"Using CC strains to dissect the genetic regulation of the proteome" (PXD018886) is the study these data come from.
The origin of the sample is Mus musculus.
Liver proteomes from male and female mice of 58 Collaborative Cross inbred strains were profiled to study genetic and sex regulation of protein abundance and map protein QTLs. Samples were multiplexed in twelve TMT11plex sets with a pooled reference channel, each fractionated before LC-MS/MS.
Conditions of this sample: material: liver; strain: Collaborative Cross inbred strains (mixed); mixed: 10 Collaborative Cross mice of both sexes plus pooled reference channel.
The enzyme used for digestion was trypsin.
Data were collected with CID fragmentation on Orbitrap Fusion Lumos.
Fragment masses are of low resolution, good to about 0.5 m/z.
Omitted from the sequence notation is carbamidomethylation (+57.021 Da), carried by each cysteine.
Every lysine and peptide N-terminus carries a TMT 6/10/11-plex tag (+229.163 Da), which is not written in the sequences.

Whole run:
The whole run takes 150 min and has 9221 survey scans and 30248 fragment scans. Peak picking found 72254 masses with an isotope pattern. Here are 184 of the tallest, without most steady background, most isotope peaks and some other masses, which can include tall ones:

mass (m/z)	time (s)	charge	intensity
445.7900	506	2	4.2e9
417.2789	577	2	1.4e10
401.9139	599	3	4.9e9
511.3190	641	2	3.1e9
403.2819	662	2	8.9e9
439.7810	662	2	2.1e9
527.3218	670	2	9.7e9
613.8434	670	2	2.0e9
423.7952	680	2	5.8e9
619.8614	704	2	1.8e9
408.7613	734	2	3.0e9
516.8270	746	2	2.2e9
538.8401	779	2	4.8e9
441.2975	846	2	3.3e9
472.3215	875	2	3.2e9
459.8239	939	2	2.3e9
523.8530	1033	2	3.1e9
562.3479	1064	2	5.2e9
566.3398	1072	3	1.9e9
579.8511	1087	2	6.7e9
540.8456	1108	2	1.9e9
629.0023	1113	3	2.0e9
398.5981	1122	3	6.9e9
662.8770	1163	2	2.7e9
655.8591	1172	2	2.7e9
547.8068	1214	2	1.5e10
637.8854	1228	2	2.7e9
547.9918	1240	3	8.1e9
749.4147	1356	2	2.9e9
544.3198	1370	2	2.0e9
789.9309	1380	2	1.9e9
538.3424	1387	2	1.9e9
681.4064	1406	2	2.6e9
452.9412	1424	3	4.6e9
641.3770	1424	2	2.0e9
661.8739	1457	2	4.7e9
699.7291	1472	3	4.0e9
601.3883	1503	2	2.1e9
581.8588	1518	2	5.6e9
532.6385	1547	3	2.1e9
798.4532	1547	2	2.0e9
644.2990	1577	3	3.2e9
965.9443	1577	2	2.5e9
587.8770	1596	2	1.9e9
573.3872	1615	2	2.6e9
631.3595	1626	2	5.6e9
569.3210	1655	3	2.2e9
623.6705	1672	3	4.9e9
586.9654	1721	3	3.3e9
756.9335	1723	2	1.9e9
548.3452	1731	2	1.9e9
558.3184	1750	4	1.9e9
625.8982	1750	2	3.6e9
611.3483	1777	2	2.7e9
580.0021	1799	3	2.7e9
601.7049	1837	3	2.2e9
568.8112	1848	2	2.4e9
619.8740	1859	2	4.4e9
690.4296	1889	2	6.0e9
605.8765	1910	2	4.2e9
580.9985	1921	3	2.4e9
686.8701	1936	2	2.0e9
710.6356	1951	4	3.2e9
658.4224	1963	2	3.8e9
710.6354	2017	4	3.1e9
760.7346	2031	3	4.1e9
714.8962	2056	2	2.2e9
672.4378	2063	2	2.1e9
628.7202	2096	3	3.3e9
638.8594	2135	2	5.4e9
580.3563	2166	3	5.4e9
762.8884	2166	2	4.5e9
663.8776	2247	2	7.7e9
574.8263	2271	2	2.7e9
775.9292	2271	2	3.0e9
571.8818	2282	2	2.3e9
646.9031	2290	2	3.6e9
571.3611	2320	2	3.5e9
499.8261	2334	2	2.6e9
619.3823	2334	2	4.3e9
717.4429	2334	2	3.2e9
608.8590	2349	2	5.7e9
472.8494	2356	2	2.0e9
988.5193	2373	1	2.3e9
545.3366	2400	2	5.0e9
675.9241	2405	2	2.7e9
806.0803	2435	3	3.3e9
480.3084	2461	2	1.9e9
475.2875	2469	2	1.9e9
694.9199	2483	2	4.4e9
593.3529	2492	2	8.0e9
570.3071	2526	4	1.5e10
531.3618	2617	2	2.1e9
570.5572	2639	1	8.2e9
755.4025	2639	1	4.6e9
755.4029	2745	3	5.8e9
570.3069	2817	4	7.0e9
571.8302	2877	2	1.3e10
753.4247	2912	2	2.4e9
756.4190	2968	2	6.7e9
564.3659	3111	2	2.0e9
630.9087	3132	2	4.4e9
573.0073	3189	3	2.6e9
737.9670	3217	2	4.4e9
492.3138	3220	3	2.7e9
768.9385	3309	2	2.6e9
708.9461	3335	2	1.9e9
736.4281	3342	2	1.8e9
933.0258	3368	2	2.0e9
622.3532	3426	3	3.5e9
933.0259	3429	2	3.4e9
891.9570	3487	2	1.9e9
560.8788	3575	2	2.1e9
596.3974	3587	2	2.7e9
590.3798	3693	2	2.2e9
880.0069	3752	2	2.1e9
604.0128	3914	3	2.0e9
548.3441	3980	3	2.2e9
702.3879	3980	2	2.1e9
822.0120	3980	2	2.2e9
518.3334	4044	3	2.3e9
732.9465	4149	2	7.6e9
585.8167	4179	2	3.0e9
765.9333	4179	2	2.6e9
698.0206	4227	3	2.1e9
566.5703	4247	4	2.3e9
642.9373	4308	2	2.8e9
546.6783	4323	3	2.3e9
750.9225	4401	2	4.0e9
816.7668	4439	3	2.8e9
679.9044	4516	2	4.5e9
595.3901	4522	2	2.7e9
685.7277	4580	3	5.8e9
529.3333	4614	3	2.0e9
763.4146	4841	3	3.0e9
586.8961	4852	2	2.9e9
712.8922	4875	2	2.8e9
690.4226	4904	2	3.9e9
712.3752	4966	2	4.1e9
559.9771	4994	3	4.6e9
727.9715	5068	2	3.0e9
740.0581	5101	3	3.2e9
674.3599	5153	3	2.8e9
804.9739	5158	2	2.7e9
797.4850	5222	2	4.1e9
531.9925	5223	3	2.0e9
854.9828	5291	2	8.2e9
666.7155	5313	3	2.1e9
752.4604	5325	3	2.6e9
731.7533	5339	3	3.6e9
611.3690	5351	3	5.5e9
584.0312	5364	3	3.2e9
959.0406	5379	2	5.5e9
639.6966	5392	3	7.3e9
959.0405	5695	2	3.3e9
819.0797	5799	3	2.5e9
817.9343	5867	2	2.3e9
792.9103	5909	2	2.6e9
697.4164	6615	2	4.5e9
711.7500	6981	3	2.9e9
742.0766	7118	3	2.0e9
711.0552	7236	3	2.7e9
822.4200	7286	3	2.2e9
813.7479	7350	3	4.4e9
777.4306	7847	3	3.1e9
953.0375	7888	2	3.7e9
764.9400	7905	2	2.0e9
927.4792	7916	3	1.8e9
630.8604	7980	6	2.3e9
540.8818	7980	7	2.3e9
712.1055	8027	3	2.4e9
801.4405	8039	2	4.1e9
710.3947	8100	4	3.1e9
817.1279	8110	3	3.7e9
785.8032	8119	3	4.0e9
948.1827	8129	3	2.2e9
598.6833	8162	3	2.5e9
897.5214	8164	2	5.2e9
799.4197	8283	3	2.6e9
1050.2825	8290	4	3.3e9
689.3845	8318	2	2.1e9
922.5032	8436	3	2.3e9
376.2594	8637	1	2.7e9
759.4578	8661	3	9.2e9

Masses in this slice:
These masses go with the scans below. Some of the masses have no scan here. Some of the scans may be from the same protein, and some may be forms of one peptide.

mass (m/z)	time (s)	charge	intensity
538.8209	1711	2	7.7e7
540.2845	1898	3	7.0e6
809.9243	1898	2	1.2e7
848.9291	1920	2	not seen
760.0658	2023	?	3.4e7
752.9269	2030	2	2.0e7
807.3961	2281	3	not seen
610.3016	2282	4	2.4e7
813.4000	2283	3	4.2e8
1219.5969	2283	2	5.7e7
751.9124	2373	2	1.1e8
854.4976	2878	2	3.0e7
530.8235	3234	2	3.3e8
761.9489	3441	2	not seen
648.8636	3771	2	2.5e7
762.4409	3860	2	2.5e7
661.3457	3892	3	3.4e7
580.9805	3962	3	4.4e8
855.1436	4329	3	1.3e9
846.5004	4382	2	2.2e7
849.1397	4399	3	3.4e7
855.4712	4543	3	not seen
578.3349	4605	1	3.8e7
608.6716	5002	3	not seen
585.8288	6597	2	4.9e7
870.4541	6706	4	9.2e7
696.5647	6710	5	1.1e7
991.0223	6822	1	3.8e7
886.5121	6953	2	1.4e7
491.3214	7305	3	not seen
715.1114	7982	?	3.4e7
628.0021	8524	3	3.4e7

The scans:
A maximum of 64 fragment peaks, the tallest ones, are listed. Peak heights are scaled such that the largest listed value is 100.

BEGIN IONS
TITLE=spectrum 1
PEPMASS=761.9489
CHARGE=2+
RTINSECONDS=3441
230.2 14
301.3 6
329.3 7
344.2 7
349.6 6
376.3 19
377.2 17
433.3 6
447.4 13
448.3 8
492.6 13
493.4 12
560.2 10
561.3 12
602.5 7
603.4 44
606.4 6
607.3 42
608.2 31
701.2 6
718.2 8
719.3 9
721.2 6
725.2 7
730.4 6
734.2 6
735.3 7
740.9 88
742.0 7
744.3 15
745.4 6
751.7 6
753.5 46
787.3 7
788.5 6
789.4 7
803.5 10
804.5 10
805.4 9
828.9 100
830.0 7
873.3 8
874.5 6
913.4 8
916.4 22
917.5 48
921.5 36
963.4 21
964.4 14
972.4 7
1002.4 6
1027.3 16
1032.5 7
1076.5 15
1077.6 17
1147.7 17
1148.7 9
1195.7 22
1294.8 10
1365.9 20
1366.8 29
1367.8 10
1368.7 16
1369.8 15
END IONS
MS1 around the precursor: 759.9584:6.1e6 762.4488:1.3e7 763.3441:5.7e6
Peak identities:
a1: 301.3
b1: 329.3
y1: 376.3
y2: 447.4
y3: 560.2
b3: 607.3
y5: 803.5
y6: 916.4
b6: 963.4
b6+i: 964.4
b7: 1076.5
b8: 1147.7
b8+i: 1148.7
Candidate: VYDLNEIAK (very strong, 99%)

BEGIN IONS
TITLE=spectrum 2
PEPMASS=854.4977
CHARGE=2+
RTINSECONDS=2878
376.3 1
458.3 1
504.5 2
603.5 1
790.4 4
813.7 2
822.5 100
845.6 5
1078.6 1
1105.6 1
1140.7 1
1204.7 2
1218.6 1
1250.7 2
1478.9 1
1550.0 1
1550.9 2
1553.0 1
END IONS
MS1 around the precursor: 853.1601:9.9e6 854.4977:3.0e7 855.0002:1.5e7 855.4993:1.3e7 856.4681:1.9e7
Peak identities:
y1: 376.3
y3: 603.5
b9: 1105.6
b10: 1204.7
Candidate: PVGM(+15.99)GGTFIVQK (strong, 90%)

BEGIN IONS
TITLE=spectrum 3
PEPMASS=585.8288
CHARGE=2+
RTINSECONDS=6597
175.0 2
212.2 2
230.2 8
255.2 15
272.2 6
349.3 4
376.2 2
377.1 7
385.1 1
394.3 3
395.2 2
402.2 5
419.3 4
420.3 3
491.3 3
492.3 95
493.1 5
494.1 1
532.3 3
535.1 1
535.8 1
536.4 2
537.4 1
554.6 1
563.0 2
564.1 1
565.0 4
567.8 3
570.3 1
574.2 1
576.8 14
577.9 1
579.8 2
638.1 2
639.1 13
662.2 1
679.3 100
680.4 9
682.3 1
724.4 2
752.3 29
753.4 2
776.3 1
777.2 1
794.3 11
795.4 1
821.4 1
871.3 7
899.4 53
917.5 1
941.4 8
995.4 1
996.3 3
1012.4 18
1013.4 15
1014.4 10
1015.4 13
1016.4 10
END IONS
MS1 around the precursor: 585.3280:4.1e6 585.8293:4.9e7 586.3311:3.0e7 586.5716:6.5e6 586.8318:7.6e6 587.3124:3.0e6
Peak identities:
y2-NH3: 255.2
y2: 272.2
a1: 349.3
b1: 377.1
y3-NH3: 402.2
y3: 419.3
b2: 492.3
b2+i: 493.1
y4: 532.3
parent-H2O(2+): 576.8
b3: 639.1
y5: 679.3
y5+i: 680.4
a4: 724.4
b4: 752.3
b4+i: 753.4
y6: 794.3
y6+i: 795.4
b5: 899.4
b6: 996.3
Candidate: FDFLFPR (very strong, 99%)

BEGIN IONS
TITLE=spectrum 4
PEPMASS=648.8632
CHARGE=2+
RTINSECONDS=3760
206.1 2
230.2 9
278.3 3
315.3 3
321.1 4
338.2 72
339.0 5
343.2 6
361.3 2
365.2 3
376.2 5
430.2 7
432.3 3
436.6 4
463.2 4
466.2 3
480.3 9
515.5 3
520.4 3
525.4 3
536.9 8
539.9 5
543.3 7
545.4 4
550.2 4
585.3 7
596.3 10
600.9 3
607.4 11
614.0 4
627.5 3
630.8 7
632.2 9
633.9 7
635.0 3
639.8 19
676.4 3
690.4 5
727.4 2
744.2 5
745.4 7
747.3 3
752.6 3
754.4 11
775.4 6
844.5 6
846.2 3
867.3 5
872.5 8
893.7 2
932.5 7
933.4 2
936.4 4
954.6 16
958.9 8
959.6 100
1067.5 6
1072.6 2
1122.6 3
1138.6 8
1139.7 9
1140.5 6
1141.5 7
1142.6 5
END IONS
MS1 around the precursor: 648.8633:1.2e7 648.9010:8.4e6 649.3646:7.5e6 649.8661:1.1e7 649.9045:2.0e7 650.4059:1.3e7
Peak identities:
y2-NH3: 321.1
y2: 338.2
b1: 361.3
b2: 432.3
b3: 545.4
b4: 632.2
parent-H2O(2+): 639.8
b5-H2O: 727.4
b5: 745.4
b6: 844.5
y8: 936.4
b7: 959.6
b8: 1122.6
Candidate: MALSIVDYR (very strong, 99%)

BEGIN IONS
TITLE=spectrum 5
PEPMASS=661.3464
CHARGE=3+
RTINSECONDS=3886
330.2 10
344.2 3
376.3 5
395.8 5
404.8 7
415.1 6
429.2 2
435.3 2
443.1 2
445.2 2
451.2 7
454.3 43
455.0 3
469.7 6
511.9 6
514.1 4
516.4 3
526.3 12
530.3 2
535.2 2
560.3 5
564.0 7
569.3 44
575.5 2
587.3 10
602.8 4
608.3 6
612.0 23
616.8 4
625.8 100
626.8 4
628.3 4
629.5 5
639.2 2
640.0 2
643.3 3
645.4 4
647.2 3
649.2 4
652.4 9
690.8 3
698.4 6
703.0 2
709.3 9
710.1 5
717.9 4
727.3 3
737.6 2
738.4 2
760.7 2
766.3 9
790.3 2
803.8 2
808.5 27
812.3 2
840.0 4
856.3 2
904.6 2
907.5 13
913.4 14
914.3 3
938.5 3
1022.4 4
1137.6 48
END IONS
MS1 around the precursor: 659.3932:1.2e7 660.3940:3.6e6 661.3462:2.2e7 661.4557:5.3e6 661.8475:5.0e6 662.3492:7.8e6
Peak identities:
a1: 330.2
y3: 451.2
b9-H2O(2+): 526.3
b4-H2O: 569.3
b4: 587.3
y12(2+): 698.4
y5-H2O: 709.3
y5: 727.3
b13(2+): 766.3
b6: 812.3
y6: 856.3
y7: 913.4
y7+i: 914.3
Candidate: QTGAPQGSLGEYLFER (very strong, 99%)

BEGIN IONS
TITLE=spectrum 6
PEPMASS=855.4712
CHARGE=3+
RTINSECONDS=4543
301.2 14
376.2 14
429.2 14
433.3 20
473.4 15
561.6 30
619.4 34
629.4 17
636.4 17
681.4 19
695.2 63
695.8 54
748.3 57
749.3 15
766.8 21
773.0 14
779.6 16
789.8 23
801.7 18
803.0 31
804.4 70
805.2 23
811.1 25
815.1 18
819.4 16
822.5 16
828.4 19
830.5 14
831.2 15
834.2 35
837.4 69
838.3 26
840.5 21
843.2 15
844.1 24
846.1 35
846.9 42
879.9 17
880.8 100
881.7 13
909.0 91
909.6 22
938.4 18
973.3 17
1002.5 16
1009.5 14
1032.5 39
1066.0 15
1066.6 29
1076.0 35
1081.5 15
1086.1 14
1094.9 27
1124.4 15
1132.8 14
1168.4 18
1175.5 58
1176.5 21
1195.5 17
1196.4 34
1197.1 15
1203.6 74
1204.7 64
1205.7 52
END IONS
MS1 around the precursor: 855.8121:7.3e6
Peak identities:
b1: 301.2
y1: 376.2
y2: 433.3
y3: 619.4
b8(2+): 695.2
y4: 748.3
y4+i: 749.3
y9(2+): 766.8
b5: 804.4
b5+i: 805.2
y11(2+): 880.8
b12(2+): 909.0
y12(2+): 938.4
y13(2+): 1002.5
b7: 1032.5
b14(2+): 1066.6
y14(2+): 1076.0
b15-H2O(2+): 1086.1
b15(2+): 1094.9
y15(2+): 1132.8
y8: 1175.5
y8+i: 1176.5
Candidate: ALFQDVQ(+0.98)KPSQDEWGK (strong, 90%)

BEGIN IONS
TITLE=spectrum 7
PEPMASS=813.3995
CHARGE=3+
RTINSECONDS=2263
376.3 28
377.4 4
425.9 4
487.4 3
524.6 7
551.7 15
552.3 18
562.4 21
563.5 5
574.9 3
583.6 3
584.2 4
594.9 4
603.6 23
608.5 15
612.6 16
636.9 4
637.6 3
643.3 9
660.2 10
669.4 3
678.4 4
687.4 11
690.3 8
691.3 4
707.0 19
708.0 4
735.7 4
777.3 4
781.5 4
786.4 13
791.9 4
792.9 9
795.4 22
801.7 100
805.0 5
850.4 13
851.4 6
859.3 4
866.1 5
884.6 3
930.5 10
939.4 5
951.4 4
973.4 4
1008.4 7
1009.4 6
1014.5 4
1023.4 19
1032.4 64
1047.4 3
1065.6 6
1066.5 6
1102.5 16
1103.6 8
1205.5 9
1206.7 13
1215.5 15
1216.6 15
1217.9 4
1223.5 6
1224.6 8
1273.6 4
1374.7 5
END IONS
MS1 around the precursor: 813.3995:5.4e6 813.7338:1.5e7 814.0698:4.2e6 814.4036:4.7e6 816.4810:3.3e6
Peak identities:
y1: 376.3
y1+i: 377.4
y2: 562.4
y2+i: 563.5
b9(2+): 608.5
y9(2+): 612.6
b10(2+): 636.9
b4: 643.3
b11-H2O(2+): 678.4
b11(2+): 687.4
y3: 690.3
y3+i: 691.3
b12-H2O(2+): 707.0
b14(2+): 795.4
y4: 850.4
y4+i: 851.4
y5: 951.4
b7: 973.4
y6: 1008.4
b17-H2O(2+) or b17-NH3(2+): 1023.4
b17(2+): 1032.4
y7: 1065.6
b8: 1102.5
b8+i: 1103.6
b9: 1215.5
y9: 1223.5
Candidate: GPCVSENEIGTGGTCQWK (very strong, 99%)

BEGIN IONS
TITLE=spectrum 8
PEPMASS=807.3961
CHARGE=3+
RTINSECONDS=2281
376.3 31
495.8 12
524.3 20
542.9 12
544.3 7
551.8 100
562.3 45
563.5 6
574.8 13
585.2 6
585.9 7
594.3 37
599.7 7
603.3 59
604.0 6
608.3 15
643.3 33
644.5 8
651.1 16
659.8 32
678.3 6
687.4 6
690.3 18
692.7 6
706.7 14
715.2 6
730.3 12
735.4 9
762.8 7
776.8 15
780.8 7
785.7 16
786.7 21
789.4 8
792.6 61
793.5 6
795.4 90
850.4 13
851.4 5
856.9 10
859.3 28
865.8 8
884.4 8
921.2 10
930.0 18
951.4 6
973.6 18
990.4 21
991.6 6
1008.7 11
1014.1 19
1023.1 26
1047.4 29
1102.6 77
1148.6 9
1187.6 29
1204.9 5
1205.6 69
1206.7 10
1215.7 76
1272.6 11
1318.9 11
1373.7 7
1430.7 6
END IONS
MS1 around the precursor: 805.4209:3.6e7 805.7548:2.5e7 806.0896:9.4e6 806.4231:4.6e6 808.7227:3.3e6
Peak identities:
y1: 376.3
b3: 544.3
b8(2+): 551.8
y2: 562.3
y2+i: 563.5
y8(2+): 574.8
y9(2+): 603.3
b9(2+): 608.3
b4: 643.3
b4+i: 644.5
y10-H2O(2+): 651.1
y10(2+): 659.8
b11(2+): 678.3
y3: 690.3
b12(2+): 706.7
b5: 730.3
b13(2+): 735.4
b14-H2O(2+): 776.8
b14(2+): 785.7
y4: 850.4
y4+i: 851.4
b15-H2O(2+): 856.9
b6: 859.3
b15(2+): 865.8
b16-H2O(2+): 921.2
b16(2+) or y15-H2O(2+): 930.0
y5: 951.4
b7: 973.6
y6-H2O: 990.4
y6: 1008.7
b17-H2O(2+): 1014.1
b17(2+): 1023.1
y7-H2O: 1047.4
b8: 1102.6
y8: 1148.6
y9-H2O or a9: 1187.6
y9: 1205.6
y9+i: 1206.7
b9: 1215.7
b10: 1272.6
y10: 1318.9
y11-NH3: 1430.7
Candidate: GPCVSENEIGT(-18.01)GGTCQWK (very weak, 30%); alternatively GPCVSENEIGTGGT(-18.01)CQWK (very weak, 20%)

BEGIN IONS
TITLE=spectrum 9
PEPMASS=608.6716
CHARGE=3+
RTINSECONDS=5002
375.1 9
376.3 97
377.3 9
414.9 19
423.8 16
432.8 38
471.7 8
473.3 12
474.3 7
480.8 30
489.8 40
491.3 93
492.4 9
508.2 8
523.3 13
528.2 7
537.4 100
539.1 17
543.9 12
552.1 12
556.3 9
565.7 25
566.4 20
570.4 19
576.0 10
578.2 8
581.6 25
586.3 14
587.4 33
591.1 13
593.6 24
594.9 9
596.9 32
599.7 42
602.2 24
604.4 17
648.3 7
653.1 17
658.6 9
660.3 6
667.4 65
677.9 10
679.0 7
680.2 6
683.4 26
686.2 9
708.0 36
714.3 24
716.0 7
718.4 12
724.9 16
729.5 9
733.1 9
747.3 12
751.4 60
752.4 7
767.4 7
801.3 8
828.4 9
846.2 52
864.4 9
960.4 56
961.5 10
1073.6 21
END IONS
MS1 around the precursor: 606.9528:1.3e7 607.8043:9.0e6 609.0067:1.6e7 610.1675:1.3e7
Peak identities:
y1: 376.3
y1+i: 377.3
b6-H2O(2+): 414.9
b6(2+): 423.8
y5(2+): 432.8
b7-H2O(2+): 471.7
y2-H2O: 473.3
b7(2+): 480.8
y6(2+): 489.8
y2: 491.3
y2+i: 492.4
b8(2+): 537.4
y3-H2O: 586.3
y3: 604.4
b10-H2O(2+): 658.6
b4: 660.3
b10(2+): 667.4
b11-H2O(2+): 716.0
b11(2+): 724.9
b5: 747.3
y4: 751.4
y4+i: 752.4
b6-H2O: 828.4
y5: 864.4
b7: 960.4
b7+i: 961.5
b8: 1073.6
Candidate: IMADSVNIM(+15.99)LDK (very strong, 99%)

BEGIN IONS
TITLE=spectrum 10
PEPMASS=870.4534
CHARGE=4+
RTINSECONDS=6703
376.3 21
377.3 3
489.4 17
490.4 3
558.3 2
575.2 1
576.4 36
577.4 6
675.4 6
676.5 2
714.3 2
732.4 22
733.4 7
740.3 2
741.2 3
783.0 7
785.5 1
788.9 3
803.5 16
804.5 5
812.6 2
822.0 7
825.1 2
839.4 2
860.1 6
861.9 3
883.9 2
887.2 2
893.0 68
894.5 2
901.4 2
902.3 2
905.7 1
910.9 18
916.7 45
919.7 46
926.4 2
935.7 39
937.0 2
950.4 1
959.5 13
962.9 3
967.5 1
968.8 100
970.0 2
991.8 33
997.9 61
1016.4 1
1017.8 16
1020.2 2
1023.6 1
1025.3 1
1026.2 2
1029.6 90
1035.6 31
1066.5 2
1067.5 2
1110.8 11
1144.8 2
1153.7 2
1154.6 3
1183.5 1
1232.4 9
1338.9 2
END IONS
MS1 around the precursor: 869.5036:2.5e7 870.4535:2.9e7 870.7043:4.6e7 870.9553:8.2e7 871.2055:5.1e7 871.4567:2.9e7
Peak identities:
y1: 376.3
y1+i: 377.3
y2: 489.4
y2+i: 490.4
y3: 576.4
y3+i: 577.4
y4: 675.4
y4+i: 676.5
y5: 732.4
y5+i: 733.4
y6: 803.5
y6+i: 804.5
b5-H2O: 839.4
b23(3+): 893.0
b24(3+): 916.7
b15(2+): 919.7
b25(3+): 935.7
b26(3+): 968.8
b27(3+): 997.9
b17(2+): 1017.8
b18(2+): 1110.8
b21(2+): 1232.4
Candidate: SCHGWVLGEHGDSSVPVWSGVNVAGVSLK (very strong, 99%)

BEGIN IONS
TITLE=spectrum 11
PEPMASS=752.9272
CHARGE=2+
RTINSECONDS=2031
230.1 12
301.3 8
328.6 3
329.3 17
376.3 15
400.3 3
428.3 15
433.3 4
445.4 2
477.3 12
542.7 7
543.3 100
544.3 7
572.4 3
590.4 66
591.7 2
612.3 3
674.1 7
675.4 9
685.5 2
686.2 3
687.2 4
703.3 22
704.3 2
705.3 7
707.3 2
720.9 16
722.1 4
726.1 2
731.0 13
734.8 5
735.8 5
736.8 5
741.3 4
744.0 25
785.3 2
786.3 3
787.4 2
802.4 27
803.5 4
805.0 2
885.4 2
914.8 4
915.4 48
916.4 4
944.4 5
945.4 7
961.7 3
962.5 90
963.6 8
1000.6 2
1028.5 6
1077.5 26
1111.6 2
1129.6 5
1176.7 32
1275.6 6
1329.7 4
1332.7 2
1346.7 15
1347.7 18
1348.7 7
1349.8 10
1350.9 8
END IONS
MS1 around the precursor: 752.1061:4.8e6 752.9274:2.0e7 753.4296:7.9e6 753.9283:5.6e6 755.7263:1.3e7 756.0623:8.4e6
Peak identities:
a1: 301.3
b1: 329.3
y1: 376.3
a2: 400.3
b2: 428.3
y2: 477.3
b3: 543.3
b3+i: 544.3
y3-H2O: 572.4
y3: 590.4
a4: 675.4
b4-H2O: 685.5
b4: 703.3
b4+i: 704.3
parent-H2O(2+): 744.0
y5-NH3: 785.3
y5: 802.4
y5+i: 803.5
b6: 915.4
b6+i: 916.4
y6-H2O: 944.4
y6-NH3: 945.4
y6: 962.5
y6+i: 963.6
a7: 1000.6
b7: 1028.5
y7: 1077.5
b8-H2O: 1111.6
b8: 1129.6
y8: 1176.7
Candidate: VVDCPDLTK (very strong, 99%)

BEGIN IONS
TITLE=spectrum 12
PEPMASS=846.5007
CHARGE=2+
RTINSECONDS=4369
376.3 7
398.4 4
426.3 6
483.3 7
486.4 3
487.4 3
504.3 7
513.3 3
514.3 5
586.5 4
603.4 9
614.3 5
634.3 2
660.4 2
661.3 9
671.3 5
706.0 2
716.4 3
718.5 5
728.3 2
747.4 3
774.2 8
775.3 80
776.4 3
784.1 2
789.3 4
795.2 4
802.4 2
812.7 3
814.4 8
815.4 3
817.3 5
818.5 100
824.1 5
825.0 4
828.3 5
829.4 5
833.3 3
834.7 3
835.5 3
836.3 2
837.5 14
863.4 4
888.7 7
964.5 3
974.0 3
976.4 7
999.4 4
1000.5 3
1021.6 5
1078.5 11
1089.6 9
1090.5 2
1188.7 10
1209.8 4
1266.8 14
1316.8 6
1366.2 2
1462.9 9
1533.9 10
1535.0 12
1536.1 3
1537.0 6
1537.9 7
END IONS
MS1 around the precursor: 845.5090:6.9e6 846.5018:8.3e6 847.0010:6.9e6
Relative to scan 2, this peptide measures about 15.99 Da lighter. Recurring here: that scan's y1 and y3. Moved by the same mass: scan 2's b9 to 1089.6, b10 to 1188.7.
Peak identities:
y1: 376.3
a2: 398.4
b2: 426.3
b3: 483.3
y2-H2O: 486.4
y2: 504.3
y3: 603.4
b4: 614.3
b5: 671.3
y4: 716.4
b6: 728.3
parent-H2O(2+): 837.5
y5: 863.4
y6: 964.5
b8: 976.4
y7: 1021.6
y8: 1078.5
b9: 1089.6
b9+i: 1090.5
b10: 1188.7
y9: 1209.8
y10: 1266.8
b11: 1316.8
Candidate: PVGMGGTFIVQK (very strong, 99%)

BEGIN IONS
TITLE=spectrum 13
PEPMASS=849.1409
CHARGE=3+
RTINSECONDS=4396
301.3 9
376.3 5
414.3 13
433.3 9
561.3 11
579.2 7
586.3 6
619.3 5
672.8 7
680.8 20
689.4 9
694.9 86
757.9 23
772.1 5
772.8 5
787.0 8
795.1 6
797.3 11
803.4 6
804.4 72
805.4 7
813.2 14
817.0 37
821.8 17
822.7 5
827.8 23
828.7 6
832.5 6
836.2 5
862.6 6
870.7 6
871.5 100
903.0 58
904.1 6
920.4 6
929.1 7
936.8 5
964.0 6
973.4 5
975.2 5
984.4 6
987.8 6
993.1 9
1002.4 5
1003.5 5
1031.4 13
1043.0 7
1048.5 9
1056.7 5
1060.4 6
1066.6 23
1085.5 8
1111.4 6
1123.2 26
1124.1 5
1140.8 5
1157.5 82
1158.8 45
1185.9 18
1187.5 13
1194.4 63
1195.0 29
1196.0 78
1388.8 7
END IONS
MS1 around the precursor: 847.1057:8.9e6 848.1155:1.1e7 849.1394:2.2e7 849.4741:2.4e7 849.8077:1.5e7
Against scan 6, the neutral mass is about 18.99 Da lighter. The peaks in common include that scan's b1, b5, b8(2+), y1, y2 and y3. Moved by the same mass, divided by the ion's charge: that scan's b15(2+) to 1085.5, y11(2+) to 871.5, y12(2+) to 929.1, y13(2+) to 993.1, y14(2+) to 1066.6.
Peak identities:
b1: 301.3
y1: 376.3
b2: 414.3
y2: 433.3
b3: 561.3
y8(2+): 579.2
y3: 619.3
b4: 689.4
b8(2+): 694.9
y9(2+): 757.9
b10(2+): 787.0
b5: 804.4
b5+i: 805.4
y10(2+): 821.8
y11(2+): 871.5
y12(2+): 929.1
b13(2+): 964.0
y6: 973.4
y13(2+): 993.1
b7: 1031.4
b14-NH3(2+) or b14-H2O(2+): 1048.5
y7: 1060.4
y14(2+): 1066.6
b15(2+): 1085.5
y15(2+): 1123.2
y8: 1157.5
b8: 1388.8
Candidate: ALFQDVQKPSQD(-18.01)EWGK (weak, 55%); alternatively ALFQDVQKPSQDE(-18.01)WGK (very weak, 35%)

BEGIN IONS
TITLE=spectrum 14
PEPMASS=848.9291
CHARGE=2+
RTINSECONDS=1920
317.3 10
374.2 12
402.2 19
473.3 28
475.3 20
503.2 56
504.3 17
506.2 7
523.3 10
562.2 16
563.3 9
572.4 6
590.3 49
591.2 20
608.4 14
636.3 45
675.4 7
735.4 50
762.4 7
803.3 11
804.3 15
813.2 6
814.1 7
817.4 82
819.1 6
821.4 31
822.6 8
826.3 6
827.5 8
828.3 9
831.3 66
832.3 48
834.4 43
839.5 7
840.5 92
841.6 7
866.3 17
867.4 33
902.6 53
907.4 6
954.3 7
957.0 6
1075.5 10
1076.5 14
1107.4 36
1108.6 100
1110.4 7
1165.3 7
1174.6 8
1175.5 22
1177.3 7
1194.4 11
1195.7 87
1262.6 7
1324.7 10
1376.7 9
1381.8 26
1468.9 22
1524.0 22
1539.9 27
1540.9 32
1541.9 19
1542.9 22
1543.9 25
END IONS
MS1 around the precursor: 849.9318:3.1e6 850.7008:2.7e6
Peak identities:
b1: 317.3
b2: 374.2
a3: 475.3
b3: 503.2
b3+i: 504.3
y4-NH3: 506.2
y4: 523.3
a4: 562.2
b4-H2O: 572.4
b4: 590.3
b4+i: 591.2
a7: 803.3
b7-H2O: 813.2
b7: 831.3
y7: 866.3
b9: 1075.5
y10: 1107.4
b10: 1174.6
y11: 1194.4
Candidate: SGESPGSPFVSNFR (very strong, 99%)

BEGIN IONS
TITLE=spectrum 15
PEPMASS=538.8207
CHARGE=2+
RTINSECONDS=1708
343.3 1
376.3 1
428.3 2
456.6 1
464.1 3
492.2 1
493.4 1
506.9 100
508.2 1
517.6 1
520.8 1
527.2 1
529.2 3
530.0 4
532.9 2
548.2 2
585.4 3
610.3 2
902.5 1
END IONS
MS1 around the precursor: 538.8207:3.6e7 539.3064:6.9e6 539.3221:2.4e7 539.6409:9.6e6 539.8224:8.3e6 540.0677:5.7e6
Peak identities:
parent-H2O(2+): 530.0
b3: 585.4
Candidate: LLEM(+15.99)GLR (strong, 90%)

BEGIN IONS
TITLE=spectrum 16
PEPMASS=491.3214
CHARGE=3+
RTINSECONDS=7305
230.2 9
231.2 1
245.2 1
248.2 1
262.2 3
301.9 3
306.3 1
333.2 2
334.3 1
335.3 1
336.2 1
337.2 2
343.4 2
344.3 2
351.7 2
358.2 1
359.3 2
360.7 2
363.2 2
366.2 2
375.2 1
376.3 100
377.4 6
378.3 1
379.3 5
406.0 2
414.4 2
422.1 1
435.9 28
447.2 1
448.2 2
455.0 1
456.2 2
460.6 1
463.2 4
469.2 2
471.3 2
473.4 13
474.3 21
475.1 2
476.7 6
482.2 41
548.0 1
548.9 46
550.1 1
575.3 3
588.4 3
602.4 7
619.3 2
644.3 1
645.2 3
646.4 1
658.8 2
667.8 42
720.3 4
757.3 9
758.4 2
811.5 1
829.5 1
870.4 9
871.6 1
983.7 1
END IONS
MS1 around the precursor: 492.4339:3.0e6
Peak identities:
y3(2+): 301.9
y1: 376.3
y1+i: 377.4
b5(2+): 379.3
b6(2+): 435.9
b8(2+): 548.9
y3: 602.4
b5: 757.3
b5+i: 758.4
b6: 870.4
b6+i: 871.6
Candidate: DIGELILLK (very strong, 98%)

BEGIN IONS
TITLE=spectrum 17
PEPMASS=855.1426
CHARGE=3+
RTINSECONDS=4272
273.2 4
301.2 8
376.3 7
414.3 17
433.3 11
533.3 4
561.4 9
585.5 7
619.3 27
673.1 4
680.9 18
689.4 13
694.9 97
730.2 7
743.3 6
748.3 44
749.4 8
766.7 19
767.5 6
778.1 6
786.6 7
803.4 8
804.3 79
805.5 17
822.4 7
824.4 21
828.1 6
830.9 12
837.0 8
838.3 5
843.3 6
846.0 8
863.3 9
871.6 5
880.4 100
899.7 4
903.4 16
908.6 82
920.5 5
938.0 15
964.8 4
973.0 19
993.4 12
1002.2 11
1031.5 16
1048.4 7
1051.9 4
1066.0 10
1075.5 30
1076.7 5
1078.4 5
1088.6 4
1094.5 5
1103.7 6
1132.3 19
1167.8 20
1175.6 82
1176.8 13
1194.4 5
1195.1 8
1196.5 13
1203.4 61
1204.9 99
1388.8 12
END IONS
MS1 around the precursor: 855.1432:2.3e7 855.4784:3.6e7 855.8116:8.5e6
Compared with scan 6, the neutral mass is about 0.99 Da lighter. Recurring here: that scan's y2, y3, y4, y8, y9(2+), y11(2+), y12(2+) and y13(2+).
Peak identities:
a1: 273.2
b1: 301.2
y1: 376.3
b2: 414.3
y2: 433.3
a3: 533.3
b3: 561.4
y3: 619.3
b4: 689.4
b8(2+): 694.9
b9(2+): 743.3
y4: 748.3
y4+i: 749.4
y9(2+): 766.7
b5: 804.3
b5+i: 805.5
y10(2+): 830.9
y5: 863.3
y11-H2O(2+): 871.6
y11(2+): 880.4
b6: 903.4
b12(2+): 908.6
y12(2+): 938.0
b13(2+): 973.0
y13(2+): 1002.2
b7: 1031.5
b14(2+): 1066.0
y14(2+): 1075.5
y7: 1078.4
b15(2+): 1094.5
y15(2+): 1132.3
y8: 1175.6
b8: 1388.8
Candidate: ALFQDVQKPSQDEWGK (very strong, 99%)

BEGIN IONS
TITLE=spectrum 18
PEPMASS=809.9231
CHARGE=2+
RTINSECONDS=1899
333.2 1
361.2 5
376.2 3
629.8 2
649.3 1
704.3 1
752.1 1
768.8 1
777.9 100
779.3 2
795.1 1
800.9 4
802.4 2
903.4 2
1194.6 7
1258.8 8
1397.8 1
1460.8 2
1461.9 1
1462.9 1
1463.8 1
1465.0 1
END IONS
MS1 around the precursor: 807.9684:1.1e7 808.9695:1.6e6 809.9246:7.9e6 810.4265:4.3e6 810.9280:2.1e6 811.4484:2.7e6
Peak identities:
a1: 333.2
b1: 361.2
y1: 376.2
y8(2+): 629.8
y3: 649.3
b4-H2O: 704.3
parent-H2O(2+): 800.9
y8: 1258.8
Candidate: MPYTTM(+15.99)CIK (strong, 90%)

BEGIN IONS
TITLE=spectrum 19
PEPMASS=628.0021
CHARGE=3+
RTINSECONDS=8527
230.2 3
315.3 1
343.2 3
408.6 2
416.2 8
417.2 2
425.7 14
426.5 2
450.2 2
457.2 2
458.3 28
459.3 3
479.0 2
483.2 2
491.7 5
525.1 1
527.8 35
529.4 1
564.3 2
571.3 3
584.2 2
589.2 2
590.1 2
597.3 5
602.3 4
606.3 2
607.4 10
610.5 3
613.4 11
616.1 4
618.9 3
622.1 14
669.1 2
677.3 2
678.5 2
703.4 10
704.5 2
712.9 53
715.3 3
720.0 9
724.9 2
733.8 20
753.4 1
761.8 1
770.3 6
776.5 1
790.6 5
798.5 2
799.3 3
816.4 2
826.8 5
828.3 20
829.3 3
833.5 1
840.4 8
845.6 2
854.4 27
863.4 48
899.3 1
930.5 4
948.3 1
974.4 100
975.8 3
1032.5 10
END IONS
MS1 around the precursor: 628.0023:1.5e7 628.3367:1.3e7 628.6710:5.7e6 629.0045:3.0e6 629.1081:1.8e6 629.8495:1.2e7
Peak identities:
b1: 343.2
y3: 416.2
y3+i: 417.2
b2: 458.3
b2+i: 459.3
y8(2+): 483.2
b7(2+): 527.8
b3-H2O: 571.3
y5: 602.3
parent-H2O(3+): 622.1
b4: 703.4
b4+i: 704.5
y12(2+): 712.9
y6: 715.3
b11(2+): 733.8
y13(2+): 770.3
b5-NH3: 799.3
b5: 816.4
b13(2+): 854.4
Candidate: IDMNLTDLLGELQR with a sodium ion in place of a proton (+21.982 Da); the site is not settled (strong, 90%)

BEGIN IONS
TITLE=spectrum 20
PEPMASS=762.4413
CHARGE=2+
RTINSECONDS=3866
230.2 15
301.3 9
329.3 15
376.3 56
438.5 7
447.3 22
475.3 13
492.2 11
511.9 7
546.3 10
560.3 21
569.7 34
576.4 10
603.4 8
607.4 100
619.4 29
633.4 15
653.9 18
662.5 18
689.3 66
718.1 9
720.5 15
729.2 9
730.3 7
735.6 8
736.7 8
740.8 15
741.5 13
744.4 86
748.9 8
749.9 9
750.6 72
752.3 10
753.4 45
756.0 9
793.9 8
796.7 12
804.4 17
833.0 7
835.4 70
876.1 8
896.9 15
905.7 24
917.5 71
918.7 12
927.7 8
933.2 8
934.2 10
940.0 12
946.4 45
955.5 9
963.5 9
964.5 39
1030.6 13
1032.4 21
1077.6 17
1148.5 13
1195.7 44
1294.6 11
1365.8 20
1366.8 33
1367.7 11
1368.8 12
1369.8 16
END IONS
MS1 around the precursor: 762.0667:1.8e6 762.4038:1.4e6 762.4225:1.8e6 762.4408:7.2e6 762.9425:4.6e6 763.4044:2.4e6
Against scan 1, this peptide measures about 0.98 Da heavier. The peaks in common include that scan's b1, b3, y1, y2 and y3.
Peak identities:
a1: 301.3
b1: 329.3
y1: 376.3
y2: 447.3
b2-NH3: 475.3
b2: 492.2
y3: 560.3
b3: 607.4
y4: 689.3
b4: 720.5
parent-H2O(2+): 753.4
y5: 804.4
b5: 835.4
y6: 917.5
y6+i: 918.7
b6-H2O: 946.4
b6: 964.5
b7: 1077.6
y8: 1195.7
Candidate: VYDLN(+0.98)EIAK (very strong, 99%)

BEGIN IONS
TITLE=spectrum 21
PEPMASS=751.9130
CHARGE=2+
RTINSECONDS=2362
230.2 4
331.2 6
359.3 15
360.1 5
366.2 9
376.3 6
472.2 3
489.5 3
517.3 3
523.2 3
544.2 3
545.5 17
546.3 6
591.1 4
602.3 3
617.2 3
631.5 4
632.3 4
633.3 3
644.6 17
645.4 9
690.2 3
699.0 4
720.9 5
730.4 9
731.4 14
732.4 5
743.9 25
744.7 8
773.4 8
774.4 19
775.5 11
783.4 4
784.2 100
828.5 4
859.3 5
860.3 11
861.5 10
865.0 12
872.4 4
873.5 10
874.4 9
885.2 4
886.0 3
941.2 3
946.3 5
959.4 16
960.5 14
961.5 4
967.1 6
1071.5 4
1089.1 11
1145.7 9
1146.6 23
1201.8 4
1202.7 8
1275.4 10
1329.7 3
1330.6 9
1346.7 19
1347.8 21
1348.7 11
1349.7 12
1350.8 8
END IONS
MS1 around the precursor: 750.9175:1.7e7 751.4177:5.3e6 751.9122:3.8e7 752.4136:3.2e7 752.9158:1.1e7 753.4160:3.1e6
Peak identities:
a1: 331.2
b1: 359.3
y6(2+): 366.2
a2: 517.3
b2: 545.5
b2+i: 546.3
y5: 631.5
b3: 644.6
y6: 730.4
b4: 773.4
b6: 959.4
Candidate: EWVEVSQLQR (strong, 90%)

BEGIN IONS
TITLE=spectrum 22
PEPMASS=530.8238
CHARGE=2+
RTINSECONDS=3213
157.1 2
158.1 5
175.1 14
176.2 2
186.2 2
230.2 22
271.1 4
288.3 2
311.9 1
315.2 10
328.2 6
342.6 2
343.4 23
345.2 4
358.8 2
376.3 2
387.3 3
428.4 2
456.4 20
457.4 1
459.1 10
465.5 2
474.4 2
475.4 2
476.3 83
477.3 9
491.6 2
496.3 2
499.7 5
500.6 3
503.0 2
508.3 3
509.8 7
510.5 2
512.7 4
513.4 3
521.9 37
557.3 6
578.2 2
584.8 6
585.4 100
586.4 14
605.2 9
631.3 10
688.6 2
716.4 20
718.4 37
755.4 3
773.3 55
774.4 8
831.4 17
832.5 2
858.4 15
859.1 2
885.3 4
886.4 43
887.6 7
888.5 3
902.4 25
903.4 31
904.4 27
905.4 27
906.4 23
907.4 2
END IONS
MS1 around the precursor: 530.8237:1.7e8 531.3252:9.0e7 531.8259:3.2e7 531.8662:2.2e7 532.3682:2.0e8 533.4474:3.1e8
Peak identities:
y1-NH3: 158.1
y1: 175.1
y2-NH3: 271.1
a1: 315.2
y3-NH3: 328.2
b1: 343.4
y3: 345.2
a2: 428.4
b2: 456.4
b2+i: 457.4
y4-NH3: 459.1
y4: 476.3
y4+i: 477.3
parent-H2O(2+): 521.9
a3: 557.3
b3: 585.4
b3+i: 586.4
y5: 605.2
b4: 716.4
y6: 718.4
b5-H2O: 755.4
b5: 773.3
b5+i: 774.4
b6: 886.4
b6+i: 887.6
Candidate: LLEMGLR (very strong, 99%)

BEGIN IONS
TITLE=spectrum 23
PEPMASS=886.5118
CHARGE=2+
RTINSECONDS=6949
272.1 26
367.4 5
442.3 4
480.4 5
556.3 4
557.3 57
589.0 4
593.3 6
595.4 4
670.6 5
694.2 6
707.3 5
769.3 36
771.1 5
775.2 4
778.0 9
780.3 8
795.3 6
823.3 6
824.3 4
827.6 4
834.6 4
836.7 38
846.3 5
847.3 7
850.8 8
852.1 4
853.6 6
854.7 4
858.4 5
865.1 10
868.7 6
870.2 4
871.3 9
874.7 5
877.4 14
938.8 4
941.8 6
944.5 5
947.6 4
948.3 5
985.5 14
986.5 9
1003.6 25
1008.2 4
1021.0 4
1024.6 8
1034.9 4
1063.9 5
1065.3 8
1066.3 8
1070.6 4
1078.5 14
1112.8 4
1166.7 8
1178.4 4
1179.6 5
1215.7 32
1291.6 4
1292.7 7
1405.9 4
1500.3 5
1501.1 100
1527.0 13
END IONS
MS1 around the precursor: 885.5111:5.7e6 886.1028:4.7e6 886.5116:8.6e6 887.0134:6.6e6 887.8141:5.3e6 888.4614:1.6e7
Peak identities:
y2: 272.1
b2: 442.3
b3: 557.3
b5: 769.3
parent-H2O(2+): 877.4
y9-H2O: 985.5
y9-H2O+i: 986.5
y9: 1003.6
b8: 1078.5
y11: 1215.7
Candidate: LVDPDIPVPPIDPR (strong, 90%)

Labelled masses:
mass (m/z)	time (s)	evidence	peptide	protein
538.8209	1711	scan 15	LLEM(+15.99)GLR	Naprt
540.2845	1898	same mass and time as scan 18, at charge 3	MPYTTM(+15.99)CIK	Cyp4a14 (or a close relative)
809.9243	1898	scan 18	MPYTTM(+15.99)CIK	Cyp4a14 (or a close relative)
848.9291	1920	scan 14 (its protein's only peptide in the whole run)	SGESPGSPFVSNFR	Tsc22d3 (or a close relative) (rests on one peptide)
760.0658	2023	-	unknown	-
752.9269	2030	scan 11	VVDCPDLTK	Ester hydrolase C11orf54 homolog (Q91V76)
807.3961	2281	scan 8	GPCVSENEIGT(-18.01)GGTCQWK (only a guess)	Sec23a, if the peptide is right
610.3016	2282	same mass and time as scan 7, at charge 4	GPCVSENEIGTGGTCQWK	Sec23a
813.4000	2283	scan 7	GPCVSENEIGTGGTCQWK	Sec23a
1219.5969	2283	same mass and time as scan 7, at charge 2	GPCVSENEIGTGGTCQWK	Sec23a
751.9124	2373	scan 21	EWVEVSQLQR	Cyp8b1
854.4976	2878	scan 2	PVGM(+15.99)GGTFIVQK	Ester hydrolase C11orf54 homolog (Q91V76)
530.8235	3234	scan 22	LLEMGLR	Naprt
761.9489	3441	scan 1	VYDLNEIAK	Ester hydrolase C11orf54 homolog (Q91V76)
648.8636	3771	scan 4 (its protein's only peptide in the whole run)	MALSIVDYR	Eepd1 (rests on one peptide)
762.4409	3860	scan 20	VYDLN(+0.98)EIAK	Ester hydrolase C11orf54 homolog (Q91V76)
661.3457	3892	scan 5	QTGAPQGSLGEYLFER	Ftl1
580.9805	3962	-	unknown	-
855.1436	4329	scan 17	ALFQDVQKPSQDEWGK	Ftl1
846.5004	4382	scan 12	PVGMGGTFIVQK	Ester hydrolase C11orf54 homolog (Q91V76)
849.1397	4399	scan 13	ALFQDVQKPSQD(-18.01)EWGK (site uncertain)	Ftl1
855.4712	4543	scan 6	ALFQDVQ(+0.98)KPSQDEWGK	Ftl1
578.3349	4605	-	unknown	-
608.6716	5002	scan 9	IMADSVNIM(+15.99)LDK	Cyp4a14
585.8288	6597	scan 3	FDFLFPR	Cyp8b1
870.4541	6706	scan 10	SCHGWVLGEHGDSSVPVWSGVNVAGVSLK	Ldha
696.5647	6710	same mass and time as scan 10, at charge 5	SCHGWVLGEHGDSSVPVWSGVNVAGVSLK	Ldha
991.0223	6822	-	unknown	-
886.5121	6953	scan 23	LVDPDIPVPPIDPR	Cyp8b1
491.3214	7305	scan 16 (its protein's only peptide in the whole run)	DIGELILLK	Lipc (rests on one peptide)
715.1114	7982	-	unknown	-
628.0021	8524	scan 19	IDMNLTDLLGELQR plus a sodium ion in place of a proton (+21.982 Da), site not determined	Sec23a (or a close relative)

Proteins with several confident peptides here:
- Scans 1, 2, 11, 12 and 20: 3 peptides of Ester hydrolase C11orf54 homolog (Q91V76). These scans cover residues 35-43, 77-85 and 200-211 of its 315 residues.
- Scans 3, 21 and 23: 3 peptides of 7-alpha-hydroxycholest-4-en-3-one 12-alpha-hydroxylase (Cyp8b1, O88962). These scans cover residues 208-214, 224-233 and 464-477 of its 500 residues.
- Scans 5, 6, 13 and 17: 2 peptides of Ferritin light chain 1 (Ftl1, P29391). These scans cover residues 77-92 and 162-177 of its 183 residues.
- Scans 7 and 19: 2 peptides of Protein transport protein Sec23A (Sec23a, Q01405). These scans cover residues 236-249 and 430-447 of its 765 residues. 1 of the peptides could also come from a close relative. Scan 8 may belong here too.
- Scans 9 and 18: 2 peptides of Cytochrome P450 4A14 (Cyp4a14, O35728). These scans cover residues 158-169 and 366-374 of its 507 residues. 1 of the peptides could also come from a close relative.